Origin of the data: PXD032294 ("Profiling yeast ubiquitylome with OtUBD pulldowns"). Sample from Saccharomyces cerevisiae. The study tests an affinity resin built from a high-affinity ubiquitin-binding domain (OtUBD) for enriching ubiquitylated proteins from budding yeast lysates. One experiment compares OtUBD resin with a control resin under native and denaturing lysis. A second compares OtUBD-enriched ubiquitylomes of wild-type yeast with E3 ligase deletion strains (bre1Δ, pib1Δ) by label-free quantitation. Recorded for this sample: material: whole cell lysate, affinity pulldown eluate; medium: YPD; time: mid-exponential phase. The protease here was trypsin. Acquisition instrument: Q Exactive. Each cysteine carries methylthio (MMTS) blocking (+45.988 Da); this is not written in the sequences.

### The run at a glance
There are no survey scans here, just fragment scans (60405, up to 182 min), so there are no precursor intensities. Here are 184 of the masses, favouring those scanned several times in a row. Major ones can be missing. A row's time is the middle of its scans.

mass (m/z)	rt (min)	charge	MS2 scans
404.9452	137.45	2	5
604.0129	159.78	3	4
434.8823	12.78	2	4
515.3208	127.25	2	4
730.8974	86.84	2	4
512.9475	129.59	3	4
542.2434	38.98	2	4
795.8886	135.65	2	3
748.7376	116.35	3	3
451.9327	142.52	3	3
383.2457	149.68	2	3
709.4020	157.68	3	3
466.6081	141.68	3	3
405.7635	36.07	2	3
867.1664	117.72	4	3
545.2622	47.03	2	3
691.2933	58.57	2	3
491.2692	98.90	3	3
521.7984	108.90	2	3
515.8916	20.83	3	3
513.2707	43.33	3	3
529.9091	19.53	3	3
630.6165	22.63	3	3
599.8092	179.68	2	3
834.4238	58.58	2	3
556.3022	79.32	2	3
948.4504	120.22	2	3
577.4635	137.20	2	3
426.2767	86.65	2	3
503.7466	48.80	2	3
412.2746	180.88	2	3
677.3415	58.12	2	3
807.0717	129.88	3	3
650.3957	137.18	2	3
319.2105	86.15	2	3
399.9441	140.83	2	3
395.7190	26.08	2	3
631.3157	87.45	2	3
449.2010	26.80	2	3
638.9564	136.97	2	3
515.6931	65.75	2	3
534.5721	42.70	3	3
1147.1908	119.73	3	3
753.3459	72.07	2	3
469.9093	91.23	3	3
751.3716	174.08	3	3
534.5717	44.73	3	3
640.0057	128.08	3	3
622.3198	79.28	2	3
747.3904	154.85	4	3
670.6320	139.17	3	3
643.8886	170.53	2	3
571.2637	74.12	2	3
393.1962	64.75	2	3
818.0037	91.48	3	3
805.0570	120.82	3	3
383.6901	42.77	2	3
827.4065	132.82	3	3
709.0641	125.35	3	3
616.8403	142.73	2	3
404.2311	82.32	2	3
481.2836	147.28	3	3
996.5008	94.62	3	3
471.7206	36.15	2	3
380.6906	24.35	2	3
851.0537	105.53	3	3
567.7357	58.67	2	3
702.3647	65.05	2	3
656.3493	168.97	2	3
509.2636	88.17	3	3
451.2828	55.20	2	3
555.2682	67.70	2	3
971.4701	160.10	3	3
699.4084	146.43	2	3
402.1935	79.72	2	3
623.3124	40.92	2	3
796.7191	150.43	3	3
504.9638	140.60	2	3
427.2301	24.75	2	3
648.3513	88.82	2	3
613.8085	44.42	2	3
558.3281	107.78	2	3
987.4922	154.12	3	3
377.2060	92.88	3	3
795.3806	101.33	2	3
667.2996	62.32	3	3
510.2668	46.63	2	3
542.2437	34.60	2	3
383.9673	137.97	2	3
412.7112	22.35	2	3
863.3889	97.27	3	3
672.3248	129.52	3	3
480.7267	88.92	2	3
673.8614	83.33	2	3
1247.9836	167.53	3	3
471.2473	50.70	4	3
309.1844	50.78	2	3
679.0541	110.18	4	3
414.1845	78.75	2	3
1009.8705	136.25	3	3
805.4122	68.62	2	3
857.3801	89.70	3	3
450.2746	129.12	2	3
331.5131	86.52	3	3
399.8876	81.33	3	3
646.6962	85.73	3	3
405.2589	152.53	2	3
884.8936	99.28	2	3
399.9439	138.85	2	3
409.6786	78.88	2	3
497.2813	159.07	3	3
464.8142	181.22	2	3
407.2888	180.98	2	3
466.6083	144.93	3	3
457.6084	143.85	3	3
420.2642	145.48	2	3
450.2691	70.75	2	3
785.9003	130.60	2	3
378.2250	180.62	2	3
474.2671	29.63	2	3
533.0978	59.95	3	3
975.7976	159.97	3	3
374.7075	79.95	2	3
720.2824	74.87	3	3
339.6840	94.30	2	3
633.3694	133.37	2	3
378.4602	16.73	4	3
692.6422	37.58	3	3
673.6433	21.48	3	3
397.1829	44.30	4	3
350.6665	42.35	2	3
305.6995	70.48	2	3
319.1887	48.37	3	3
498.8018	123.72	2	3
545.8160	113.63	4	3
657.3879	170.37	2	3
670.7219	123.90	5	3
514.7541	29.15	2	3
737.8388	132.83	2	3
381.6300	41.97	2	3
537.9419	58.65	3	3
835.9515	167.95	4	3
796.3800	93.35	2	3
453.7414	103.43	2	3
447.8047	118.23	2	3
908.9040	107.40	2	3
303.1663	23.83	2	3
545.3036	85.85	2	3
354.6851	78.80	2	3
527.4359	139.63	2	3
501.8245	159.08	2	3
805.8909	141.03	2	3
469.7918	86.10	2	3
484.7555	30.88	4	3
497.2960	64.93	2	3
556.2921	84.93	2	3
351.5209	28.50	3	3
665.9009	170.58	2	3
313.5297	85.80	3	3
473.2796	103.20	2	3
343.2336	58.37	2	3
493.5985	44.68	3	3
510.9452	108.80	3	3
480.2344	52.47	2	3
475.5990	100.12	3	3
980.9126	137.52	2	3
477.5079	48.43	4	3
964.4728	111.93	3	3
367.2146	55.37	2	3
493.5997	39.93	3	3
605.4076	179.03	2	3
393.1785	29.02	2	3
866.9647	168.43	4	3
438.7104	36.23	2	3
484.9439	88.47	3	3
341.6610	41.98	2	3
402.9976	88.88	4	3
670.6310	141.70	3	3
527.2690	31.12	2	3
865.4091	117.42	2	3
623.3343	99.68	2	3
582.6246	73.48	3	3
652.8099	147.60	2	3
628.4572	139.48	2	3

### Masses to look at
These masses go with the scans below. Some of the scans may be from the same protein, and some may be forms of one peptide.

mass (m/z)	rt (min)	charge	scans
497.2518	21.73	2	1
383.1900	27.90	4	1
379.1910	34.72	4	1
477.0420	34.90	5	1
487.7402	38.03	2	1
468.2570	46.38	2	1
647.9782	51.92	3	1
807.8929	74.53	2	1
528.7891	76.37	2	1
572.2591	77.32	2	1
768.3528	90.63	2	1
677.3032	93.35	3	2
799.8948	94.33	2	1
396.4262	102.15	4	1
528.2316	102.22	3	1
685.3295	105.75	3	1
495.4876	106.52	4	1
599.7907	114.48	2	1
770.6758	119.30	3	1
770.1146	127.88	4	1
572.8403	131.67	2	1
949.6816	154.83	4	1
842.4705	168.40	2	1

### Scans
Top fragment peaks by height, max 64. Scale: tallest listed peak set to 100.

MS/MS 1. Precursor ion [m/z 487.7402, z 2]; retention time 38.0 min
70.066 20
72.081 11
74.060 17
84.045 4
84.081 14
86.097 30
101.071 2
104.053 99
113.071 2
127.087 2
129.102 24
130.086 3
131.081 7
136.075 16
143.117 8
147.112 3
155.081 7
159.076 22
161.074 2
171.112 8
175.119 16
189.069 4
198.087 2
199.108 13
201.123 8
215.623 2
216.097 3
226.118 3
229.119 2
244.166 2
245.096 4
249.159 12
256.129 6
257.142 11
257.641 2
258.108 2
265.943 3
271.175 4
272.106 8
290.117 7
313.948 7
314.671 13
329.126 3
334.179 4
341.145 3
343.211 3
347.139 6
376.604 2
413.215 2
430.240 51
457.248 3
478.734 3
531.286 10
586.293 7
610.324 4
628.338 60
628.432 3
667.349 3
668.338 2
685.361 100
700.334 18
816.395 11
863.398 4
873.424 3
Peak annotations: y1 (175.119) | y4 (430.240) | y5 (531.286) | y6 (628.338) | y6(2+) (314.671) | y7 (685.361) | y8 (816.395) | y9 (873.424) | b2 (159.076) | b3 (290.117) | b4 (347.139) | y4-NH3 (413.215) | y5-H2O(2+) (257.142) | y6-H2O (610.324) | y7-H2O (667.349) | y7-NH3 (668.338) | y7-H2O(2+) (334.179) | b3-H2O (272.106) | b4-H2O (329.126) | a1 (74.060) | a2 (131.081) | precursor-H2O(2+) (478.734) | int(GP-CO) (127.087) | int(GP) (155.081) | int(GM-CO) (161.074) | int(PT-CO) (171.112) | int(GM) (189.069) | int(PT) (199.108) | int(GPT) (256.129) | imm(P) (70.066) | imm(M) (104.053)
Peptide candidates:
  TGMGPTPTGR	confident
From: DNA damage-inducible protein 1 (DDI1, P40087)

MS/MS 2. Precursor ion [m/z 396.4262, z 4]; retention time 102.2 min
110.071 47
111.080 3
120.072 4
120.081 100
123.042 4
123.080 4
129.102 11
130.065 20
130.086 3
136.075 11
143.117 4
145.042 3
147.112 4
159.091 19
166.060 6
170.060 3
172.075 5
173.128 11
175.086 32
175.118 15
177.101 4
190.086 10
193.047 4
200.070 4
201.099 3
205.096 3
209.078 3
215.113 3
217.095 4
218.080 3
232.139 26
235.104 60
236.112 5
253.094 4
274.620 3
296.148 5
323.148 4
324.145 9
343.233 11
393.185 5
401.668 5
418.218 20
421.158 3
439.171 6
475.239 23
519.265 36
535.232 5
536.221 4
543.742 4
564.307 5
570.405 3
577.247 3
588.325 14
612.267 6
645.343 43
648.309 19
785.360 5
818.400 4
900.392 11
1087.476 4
Peak annotations: y1 (175.118) | y2 (232.139) | y3 (418.218) | y4 (519.265) | y5 (648.309) | y6 (785.360) | y6(2+) (393.185) | y7 (900.392) | y8(2+) (543.742) | y9(2+) (612.267) | y2-NH3 (215.113) | y3-NH3(2+) (201.099) | a2 (235.104) | int(DH) (253.094) | int(HW-CO) (296.148) | int(HW) (324.145) | int(HWD) (439.171) | int(PHWD) (536.221) | imm(H) (110.071) | imm(F) (120.081) | imm(W) (159.091)
Peptide candidates:
  DFPHWDHETWGR	confident
From: Adenine deaminase (AAH1, P53909)

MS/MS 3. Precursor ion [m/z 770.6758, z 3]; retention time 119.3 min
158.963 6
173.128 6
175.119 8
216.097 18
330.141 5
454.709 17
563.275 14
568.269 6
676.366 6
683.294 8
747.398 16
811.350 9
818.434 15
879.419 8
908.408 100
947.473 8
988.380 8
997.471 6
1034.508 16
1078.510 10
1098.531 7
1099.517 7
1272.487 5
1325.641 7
Peak annotations: y1 (175.119) | y4 (568.269) | y5 (683.294) | y6 (811.350) | y7 (908.408) | y7(2+) (454.709) | y9 (1078.510) | b9 (988.380) | b12-NH3 (1272.487) | int(NT) (216.097)
Peptide candidates:
  YGGYNTAM(+15.99)NPFGIPQDEYTR	probable
From: DNA damage-inducible protein 1 (DDI1, P40087)

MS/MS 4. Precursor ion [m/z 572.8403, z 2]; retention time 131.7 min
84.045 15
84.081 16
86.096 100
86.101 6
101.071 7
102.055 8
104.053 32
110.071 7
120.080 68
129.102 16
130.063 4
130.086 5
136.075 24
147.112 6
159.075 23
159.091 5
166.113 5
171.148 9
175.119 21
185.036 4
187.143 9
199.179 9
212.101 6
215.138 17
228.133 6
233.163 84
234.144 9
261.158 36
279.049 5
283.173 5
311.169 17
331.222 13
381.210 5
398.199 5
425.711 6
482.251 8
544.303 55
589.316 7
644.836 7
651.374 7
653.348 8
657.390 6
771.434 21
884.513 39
Peak annotations: y1 (147.112) | y2 (234.144) | y5 (544.303) | y6 (657.390) | y7 (771.434) | y8 (884.513) | b2 (261.158) | y1-H2O (129.102) | y1-NH3 (130.086) | a2 (233.163) | int(PN) (212.101) | int(LN) (228.133) | int(PNV) (311.169) | int(PNVS) (398.199) | imm(K-NH3) (84.081) | imm(L/I) (86.096) | imm(F) (120.080)
Peptide candidates:
  FILNLPNVSK	confident
From: Non-SCF-type F-box protein ROY1 (ROY1, Q04847)

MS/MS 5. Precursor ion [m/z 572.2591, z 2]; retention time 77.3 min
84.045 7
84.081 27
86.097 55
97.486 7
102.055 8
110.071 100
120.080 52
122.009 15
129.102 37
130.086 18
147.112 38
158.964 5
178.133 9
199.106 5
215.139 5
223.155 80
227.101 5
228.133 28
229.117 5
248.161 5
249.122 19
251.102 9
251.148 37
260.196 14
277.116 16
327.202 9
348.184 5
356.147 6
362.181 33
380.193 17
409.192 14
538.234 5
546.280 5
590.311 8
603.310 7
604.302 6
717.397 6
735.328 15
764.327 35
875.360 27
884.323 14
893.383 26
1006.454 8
Peak annotations: y1 (147.112) | y2 (260.196) | y3 (409.192) | y4 (538.234) | y6 (764.327) | y8 (1006.454) | b2 (251.148) | b3 (380.193) | b6 (735.328) | b7 (884.323) | y1-H2O (129.102) | y1-NH3 (130.086) | y7-H2O (875.360) | b3-H2O (362.181) | a2 (223.155) | int(EP-CO) (199.106) | int(EP) (227.101) | imm(E-H2O) (84.045) | imm(K-NH3) (84.081) | imm(L/I) (86.097) | imm(E) (102.055) | imm(H) (110.071)
Peptide candidates:
  HIEPEECLK	probable
From: Adenine deaminase (AAH1, P53909)

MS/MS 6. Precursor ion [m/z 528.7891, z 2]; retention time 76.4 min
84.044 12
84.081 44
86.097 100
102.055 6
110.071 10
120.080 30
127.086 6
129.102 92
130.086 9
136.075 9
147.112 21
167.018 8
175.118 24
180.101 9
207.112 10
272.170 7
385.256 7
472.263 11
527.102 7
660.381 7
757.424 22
Peak annotations: no ion series assigned
Peptide candidates: unassigned

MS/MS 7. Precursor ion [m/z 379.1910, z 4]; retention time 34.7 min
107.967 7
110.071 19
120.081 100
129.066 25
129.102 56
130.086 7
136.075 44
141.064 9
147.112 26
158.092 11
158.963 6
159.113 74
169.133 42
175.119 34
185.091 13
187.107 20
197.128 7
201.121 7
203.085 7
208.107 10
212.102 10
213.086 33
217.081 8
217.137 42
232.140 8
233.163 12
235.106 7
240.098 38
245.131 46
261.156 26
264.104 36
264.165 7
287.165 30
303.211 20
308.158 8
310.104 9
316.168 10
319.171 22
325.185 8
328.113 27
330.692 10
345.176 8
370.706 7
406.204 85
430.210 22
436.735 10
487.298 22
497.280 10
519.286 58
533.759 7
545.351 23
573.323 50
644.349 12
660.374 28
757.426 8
Peak annotations: y1 (175.119) | y2 (303.211) | y4 (545.351) | y5 (660.374) | y5(2+) (330.692) | y6 (757.426) | y7(2+) (436.735) | b2 (245.131) | b3 (316.168) | b4 (430.210) | y1-NH3 (158.092) | y6-NH3(2+) (370.706) | y9-H2O(2+) (533.759) | a2 (217.137) | int(PDD) (328.113)
Peptide candidates:
  LMANPDDPDNKKR	confident
From: DNA damage-inducible protein 1 (DDI1, P40087)

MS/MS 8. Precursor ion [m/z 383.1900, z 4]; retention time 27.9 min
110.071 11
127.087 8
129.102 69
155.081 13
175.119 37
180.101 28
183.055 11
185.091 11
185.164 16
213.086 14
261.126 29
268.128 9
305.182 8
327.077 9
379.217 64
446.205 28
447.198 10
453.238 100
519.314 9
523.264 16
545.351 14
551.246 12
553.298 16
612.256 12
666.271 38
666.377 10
Against scan 7, the neutral mass is about 16.00 Da heavier. Recurring here: scan 7's y1 and y4. Shifted by that mass: scan 7's b2 to 261.126, b4 to 446.205.
Peak annotations: y1 (175.119) | y4 (545.351) | y6(2+) (379.217) | b2 (261.126) | b4 (446.205)
Peptide candidates:
  LM(+15.99)ANPDDPDNKKR	probable
From: DNA damage-inducible protein 1 (DDI1, P40087)

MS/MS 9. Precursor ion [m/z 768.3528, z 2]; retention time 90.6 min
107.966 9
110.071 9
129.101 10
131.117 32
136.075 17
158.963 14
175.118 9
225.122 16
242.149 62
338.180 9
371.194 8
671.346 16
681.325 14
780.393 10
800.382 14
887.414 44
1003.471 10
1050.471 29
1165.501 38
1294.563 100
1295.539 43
Peak annotations: y1 (175.118) | y2 (338.180) | y5 (671.346) | y6 (800.382) | y7 (887.414) | y8 (1050.471) | y9 (1165.501) | y10 (1294.563) | b2 (242.149) | b3 (371.194) | b2-NH3 (225.122) | imm(Y) (136.075)
Peptide candidates:
  LQEDYSEYAVYR	confident
From: Inactive metallocarboxypeptidase ECM14 (ECM14, P38836)

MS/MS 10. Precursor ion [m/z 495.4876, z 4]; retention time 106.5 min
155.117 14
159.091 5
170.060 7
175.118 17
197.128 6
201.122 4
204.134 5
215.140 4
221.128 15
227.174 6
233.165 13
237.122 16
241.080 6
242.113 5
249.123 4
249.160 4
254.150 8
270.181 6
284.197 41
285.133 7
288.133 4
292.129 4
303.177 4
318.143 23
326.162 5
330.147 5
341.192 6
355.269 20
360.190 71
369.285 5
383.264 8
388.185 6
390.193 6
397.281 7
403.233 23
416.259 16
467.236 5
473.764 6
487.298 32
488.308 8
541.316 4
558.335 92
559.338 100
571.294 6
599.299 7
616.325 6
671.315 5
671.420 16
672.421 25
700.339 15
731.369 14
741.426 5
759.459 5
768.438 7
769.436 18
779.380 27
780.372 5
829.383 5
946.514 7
Peak annotations: y2 (204.134) | y3 (341.192) | y5 (616.325) | y6 (779.380) | y6(2+) (390.193) | b4 (571.294) | b5 (700.339) | b6 (829.383) | y5-NH3 (599.299) | b2-NH3 (326.162) | imm(W) (159.091)
Peptide candidates:
  WRIDEEEEIYQFHGK	probable
From: Protein PER1 (PER1, P25625)

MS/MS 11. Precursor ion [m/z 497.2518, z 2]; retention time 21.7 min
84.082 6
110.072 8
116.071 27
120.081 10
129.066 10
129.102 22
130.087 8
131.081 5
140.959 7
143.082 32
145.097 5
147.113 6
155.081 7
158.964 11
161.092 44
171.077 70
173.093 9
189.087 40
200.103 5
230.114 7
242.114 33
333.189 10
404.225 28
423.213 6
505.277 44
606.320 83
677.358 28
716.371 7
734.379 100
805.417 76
Peak annotations: y3 (333.189) | y4 (404.225) | y5 (505.277) | y6 (606.320) | y7 (677.358) | y8 (734.379) | y9 (805.417) | b2 (189.087) | y8-H2O (716.371) | b2-H2O (171.077) | b3-H2O (242.114) | a2 (161.092) | int(AG) (129.066) | int(TA-CO) (145.097) | int(TA-H2O) (155.081) | int(TA) (173.093) | int(AGA) (200.103) | int(TAG) (230.114)
Peptide candidates:
  STAGATTATGR	confident
From: DNA damage-inducible protein 1 (DDI1, P40087)

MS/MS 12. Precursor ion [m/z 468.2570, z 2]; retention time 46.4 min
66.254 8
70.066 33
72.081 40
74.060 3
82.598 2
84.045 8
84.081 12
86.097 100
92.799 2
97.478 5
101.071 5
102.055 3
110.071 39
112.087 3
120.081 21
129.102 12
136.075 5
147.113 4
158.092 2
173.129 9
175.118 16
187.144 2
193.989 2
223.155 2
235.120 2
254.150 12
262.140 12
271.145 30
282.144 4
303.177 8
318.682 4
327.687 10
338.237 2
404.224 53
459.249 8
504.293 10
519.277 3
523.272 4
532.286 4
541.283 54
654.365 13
Peak annotations: y1 (175.118) | y2 (303.177) | y3 (404.224) | y4 (541.283) | y4(2+) (271.145) | y5 (654.365) | y5(2+) (327.687) | b3 (282.144) | b5 (532.286) | y1-NH3 (158.092) | y4-H2O (523.272) | y4-H2O(2+) (262.140) | y5-H2O(2+) (318.682) | a1 (84.045) | a3 (254.150) | a5 (504.293) | precursor-H2O(2+) (459.249) | imm(V) (72.081) | imm(T) (74.060) | imm(L/I) (86.097) | imm(Q) (101.071) | imm(H) (110.071) | imm(R-NH3) (112.087)
Peptide candidates:
  (-17.03)-QAVLHTQR	confident
From: Protein MAM3 (MAM3, Q12296)

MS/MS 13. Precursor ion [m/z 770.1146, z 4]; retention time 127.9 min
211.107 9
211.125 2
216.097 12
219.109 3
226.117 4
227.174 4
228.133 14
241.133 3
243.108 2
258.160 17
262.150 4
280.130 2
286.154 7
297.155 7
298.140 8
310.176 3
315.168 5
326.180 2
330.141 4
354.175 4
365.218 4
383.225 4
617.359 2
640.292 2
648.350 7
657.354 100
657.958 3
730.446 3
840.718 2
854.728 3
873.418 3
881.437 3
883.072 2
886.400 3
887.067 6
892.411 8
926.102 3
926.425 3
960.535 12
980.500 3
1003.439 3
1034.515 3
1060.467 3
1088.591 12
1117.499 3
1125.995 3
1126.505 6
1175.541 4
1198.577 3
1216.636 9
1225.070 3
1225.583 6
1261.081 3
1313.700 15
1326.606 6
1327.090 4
Peak annotations: no ion series assigned
Peptide candidates: no peptide assigned

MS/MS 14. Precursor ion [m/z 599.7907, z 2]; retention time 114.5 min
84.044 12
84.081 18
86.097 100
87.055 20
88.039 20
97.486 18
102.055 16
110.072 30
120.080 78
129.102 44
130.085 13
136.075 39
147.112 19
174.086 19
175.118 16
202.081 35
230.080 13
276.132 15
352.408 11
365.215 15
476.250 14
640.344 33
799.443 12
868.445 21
Peak annotations: y1 (147.112) | y3 (365.215) | y5 (640.344) | y7 (868.445) | b2 (202.081) | y1-H2O (129.102) | y1-NH3 (130.085) | y4-NH3 (476.250) | a1 (87.055) | a2 (174.086) | int(FQ) (276.132) | imm(E-H2O) (84.044) | imm(K-NH3) (84.081) | imm(L/I) (86.097) | imm(D) (88.039) | imm(E) (102.055) | imm(F) (120.080)
Peptide candidates:
  NSEDLFQFAK	probable
From: Exocyst complex component SEC3 (SEC3, P33332)

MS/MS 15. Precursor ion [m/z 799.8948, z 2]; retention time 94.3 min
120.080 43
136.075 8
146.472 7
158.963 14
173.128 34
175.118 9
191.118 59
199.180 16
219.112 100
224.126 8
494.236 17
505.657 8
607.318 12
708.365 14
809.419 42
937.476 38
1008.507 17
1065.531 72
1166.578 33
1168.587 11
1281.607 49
Peak annotations: y1 (175.118) | y4 (494.236) | y5 (607.318) | y6 (708.365) | y7 (809.419) | y8 (937.476) | y9 (1008.507) | y10 (1065.531) | y11 (1166.578) | y12 (1281.607) | b2 (219.112) | a2 (191.118) | imm(F) (120.080)
Peptide candidates:
  AFVDTGAQTTIMSTR	confident
From: DNA damage-inducible protein 1 (DDI1, P40087)

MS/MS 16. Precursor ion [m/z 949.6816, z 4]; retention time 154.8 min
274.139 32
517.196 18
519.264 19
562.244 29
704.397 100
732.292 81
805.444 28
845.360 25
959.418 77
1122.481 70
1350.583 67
Peak annotations: y6 (704.397) | y7 (805.444) | b4 (517.196) | b6 (732.292) | b8 (959.418) | b9 (1122.481) | b11 (1350.583)
Peptide candidates:
  RCPNSQINYIDPETNM(+15.99)FHDIEFFDTPPLYSK picked at isotope +2	probable
From: Protein PER1 (PER1, P25625)

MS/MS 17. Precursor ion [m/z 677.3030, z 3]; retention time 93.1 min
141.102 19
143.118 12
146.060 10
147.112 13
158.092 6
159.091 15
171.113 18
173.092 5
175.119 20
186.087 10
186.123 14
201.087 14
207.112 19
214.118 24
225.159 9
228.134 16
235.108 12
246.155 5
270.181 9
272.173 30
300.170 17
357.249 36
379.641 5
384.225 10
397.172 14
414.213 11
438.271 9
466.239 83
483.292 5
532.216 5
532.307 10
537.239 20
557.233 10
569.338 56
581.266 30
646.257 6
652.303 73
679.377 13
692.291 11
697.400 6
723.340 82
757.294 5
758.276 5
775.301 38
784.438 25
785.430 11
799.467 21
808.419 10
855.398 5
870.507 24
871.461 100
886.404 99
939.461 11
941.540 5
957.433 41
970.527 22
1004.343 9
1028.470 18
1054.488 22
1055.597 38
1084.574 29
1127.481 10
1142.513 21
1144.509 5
Peak annotations: no ion series assigned
Peptide candidates: none found

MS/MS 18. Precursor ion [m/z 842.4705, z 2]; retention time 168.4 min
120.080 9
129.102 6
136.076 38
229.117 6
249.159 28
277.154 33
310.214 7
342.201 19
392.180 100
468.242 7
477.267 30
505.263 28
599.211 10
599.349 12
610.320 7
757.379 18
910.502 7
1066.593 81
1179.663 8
Peak annotations: y4 (468.242) | y6 (610.320) | y7 (757.379) | y10 (1066.593) | y11 (1179.663) | b2 (277.154) | b3 (392.180) | b4 (505.263) | y1-H2O (129.102) | a2 (249.159) | a4 (477.267) | int(LD) (229.117) | int(PIV) (310.214) | int(LDI) (342.201) | int(PIVFAA) (599.349) | imm(F) (120.080) | imm(Y) (136.076)
Peptide candidates:
  YLDIIPIVFAAYTGK	confident
From: Non-SCF-type F-box protein ROY1 (ROY1, Q04847)

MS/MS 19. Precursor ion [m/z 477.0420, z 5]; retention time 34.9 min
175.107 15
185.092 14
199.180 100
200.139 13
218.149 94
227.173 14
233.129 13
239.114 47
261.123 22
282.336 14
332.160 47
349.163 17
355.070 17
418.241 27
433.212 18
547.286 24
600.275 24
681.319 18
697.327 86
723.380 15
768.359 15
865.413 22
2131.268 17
Peak annotations: y5 (600.275) | y6 (697.327) | y6(2+) (349.163) | y7 (768.359) | y8 (865.413) | y8(2+) (433.212) | b2 (227.173) | a2 (199.180) | int(PS) (185.092) | int(TH) (239.114)
Peptide candidates:
  IITTHTPHSSKEPSPAPHSNDK	possible
From: Protein MAM3 (MAM3, Q12296), if the peptide is right

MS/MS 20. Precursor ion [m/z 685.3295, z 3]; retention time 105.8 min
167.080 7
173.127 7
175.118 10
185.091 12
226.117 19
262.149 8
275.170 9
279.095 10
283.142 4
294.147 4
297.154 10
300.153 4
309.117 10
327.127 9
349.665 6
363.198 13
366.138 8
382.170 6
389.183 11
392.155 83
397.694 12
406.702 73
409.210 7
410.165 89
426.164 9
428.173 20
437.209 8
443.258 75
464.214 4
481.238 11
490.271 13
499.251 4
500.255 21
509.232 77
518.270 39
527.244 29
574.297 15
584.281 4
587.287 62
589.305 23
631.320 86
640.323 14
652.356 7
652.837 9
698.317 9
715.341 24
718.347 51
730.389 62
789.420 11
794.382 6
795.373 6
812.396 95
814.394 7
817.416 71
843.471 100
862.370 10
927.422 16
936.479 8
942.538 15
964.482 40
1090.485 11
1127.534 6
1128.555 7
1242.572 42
Peak annotations: y1 (175.118) | y2 (262.149) | y3 (363.198) | y4 (500.255) | y5 (587.287) | y5(2+) (294.147) | y6 (715.341) | y7 (812.396) | y7(2+) (406.702) | y8 (927.422) | y8(2+) (464.214) | y9 (1090.485) | b5 (518.270) | b6 (589.305) | b7 (718.347) | b8 (817.416) | b8(2+) (409.210) | b9 (964.482) | b11 (1242.572) | y6-NH3 (698.317) | y6-NH3(2+) (349.665) | y7-H2O (794.382) | y7-NH3 (795.373) | y7-H2O(2+) (397.694) | a5 (490.271) | a8 (789.420) | int(PQ) (226.117) | int(YD) (279.095) | int(AEV) (300.153) | int(FYD) (426.164) | int(DPQS) (428.173) | int(VHAE) (437.209)
Peptide candidates:
  (-17.03)-QGLVHAEVFYDPQSHTSR	confident
From: Adenine deaminase (AAH1, P53909)

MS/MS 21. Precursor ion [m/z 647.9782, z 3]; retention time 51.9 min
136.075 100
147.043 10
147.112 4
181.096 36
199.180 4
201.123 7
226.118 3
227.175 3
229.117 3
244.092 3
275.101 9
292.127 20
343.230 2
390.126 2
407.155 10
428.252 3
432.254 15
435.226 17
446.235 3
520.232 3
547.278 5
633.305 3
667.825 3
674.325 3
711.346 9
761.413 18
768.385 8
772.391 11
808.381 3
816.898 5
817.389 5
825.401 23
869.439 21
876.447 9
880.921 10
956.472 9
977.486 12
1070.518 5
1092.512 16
Peak annotations: no ion series assigned
Peptide candidates: unknown

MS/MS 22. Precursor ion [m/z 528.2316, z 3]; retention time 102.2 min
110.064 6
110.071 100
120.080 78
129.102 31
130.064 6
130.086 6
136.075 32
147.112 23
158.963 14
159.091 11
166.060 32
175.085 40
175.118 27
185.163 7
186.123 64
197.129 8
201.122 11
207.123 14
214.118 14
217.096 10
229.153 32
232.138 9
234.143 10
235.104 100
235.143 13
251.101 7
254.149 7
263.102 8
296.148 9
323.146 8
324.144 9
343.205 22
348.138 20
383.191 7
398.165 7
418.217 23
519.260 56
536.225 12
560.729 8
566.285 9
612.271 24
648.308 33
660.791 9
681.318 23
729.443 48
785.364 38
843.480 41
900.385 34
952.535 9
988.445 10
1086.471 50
The same neutral mass as scan 2, in a different charge state and at about the same time. Shared peaks include that scan's y1, y2, y3, y4, y5, y6, y7 and y9(2+).
Peak annotations: y1 (175.118) | y2 (232.138) | y3 (418.217) | y4 (519.260) | y5 (648.308) | y6 (785.364) | y7 (900.385) | y8 (1086.471) | y9(2+) (612.271) | y10(2+) (660.791) | b2 (263.102) | a2 (235.104) | int(HW-CO) (296.148) | int(HW) (324.144) | int(PHWD) (536.225) | imm(H) (110.071) | imm(F) (120.080) | imm(W) (159.091)
Peptide candidates:
  DFPHWDHETWGR	confident
From: Adenine deaminase (AAH1, P53909)

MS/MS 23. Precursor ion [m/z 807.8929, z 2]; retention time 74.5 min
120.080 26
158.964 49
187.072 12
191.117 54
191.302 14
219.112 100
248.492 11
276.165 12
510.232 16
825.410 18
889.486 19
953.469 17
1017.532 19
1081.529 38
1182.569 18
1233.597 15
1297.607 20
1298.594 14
Relative to scan 15, the neutral mass is about 16.00 Da heavier. Shared peaks include that scan's b2. Moved by the same mass: scan 15's y4 to 510.232, y7 to 825.410, y8 to 953.469, y10 to 1081.529, y11 to 1182.569.
Peak annotations: y2 (276.165) | y4 (510.232) | y7 (825.410) | y8 (953.469) | y10 (1081.529) | y11 (1182.569) | y12 (1297.607) | b2 (219.112) | y10-CH4SO (1017.532) | y12-CH4SO (1233.597) | a2 (191.117) | imm(F) (120.080)
Peptide candidates:
  AFVDTGAQTTIM(+15.99)STR	confident
From: DNA damage-inducible protein 1 (DDI1, P40087)

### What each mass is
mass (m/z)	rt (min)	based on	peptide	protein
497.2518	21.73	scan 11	STAGATTATGR	DDI1
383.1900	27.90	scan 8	LM(+15.99)ANPDDPDNKKR	DDI1
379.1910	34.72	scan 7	LMANPDDPDNKKR	DDI1
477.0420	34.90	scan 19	IITTHTPHSSKEPSPAPHSNDK (uncertain)	MAM3, if the peptide is right
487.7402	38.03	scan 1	TGMGPTPTGR	DDI1
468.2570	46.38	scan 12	(-17.03)-QAVLHTQR	MAM3
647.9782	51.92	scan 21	not assigned	-
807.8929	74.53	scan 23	AFVDTGAQTTIM(+15.99)STR	DDI1
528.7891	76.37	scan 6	not assigned	-
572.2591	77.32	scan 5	HIEPEECLK	AAH1
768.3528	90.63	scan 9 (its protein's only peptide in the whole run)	LQEDYSEYAVYR	ECM14 (rests on one peptide)
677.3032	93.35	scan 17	not assigned	-
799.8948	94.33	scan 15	AFVDTGAQTTIMSTR	DDI1
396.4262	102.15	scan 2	DFPHWDHETWGR	AAH1
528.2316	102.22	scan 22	DFPHWDHETWGR	AAH1
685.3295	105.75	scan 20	(-17.03)-QGLVHAEVFYDPQSHTSR	AAH1
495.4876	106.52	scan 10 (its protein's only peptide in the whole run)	WRIDEEEEIYQFHGK	PER1 (rests on one peptide)
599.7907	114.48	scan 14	NSEDLFQFAK	SEC3
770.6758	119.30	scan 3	YGGYNTAM(+15.99)NPFGIPQDEYTR	DDI1
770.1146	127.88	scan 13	not assigned	-
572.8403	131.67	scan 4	FILNLPNVSK	ROY1
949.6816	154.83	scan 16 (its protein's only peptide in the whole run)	RCPNSQINYIDPETNM(+15.99)FHDIEFFDTPPLYSK picked at isotope +2	PER1 (rests on one peptide)
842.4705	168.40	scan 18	YLDIIPIVFAAYTGK	ROY1

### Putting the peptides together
- Scans 1, 3, 7, 8, 11, 15 and 23: 5 peptides of DNA damage-inducible protein 1 (DDI1, P40087). These scans cover residues 141-173, 217-231 and 368-388 of its 428 residues.
- Scans 2, 5, 20 and 22: 3 peptides of Adenine deaminase (AAH1, P53909). These scans cover residues 94-111, 146-154 and 304-315 of its 347 residues.
- Scans 4 and 18: 2 peptides of Non-SCF-type F-box protein ROY1 (ROY1, Q04847). These scans cover residues 334-343 and 441-455 of its 553 residues.
- Scans 10 and 16: 2 peptides of Protein PER1 (PER1, P25625). These scans cover residues 39-69 and 90-104 of its 357 residues.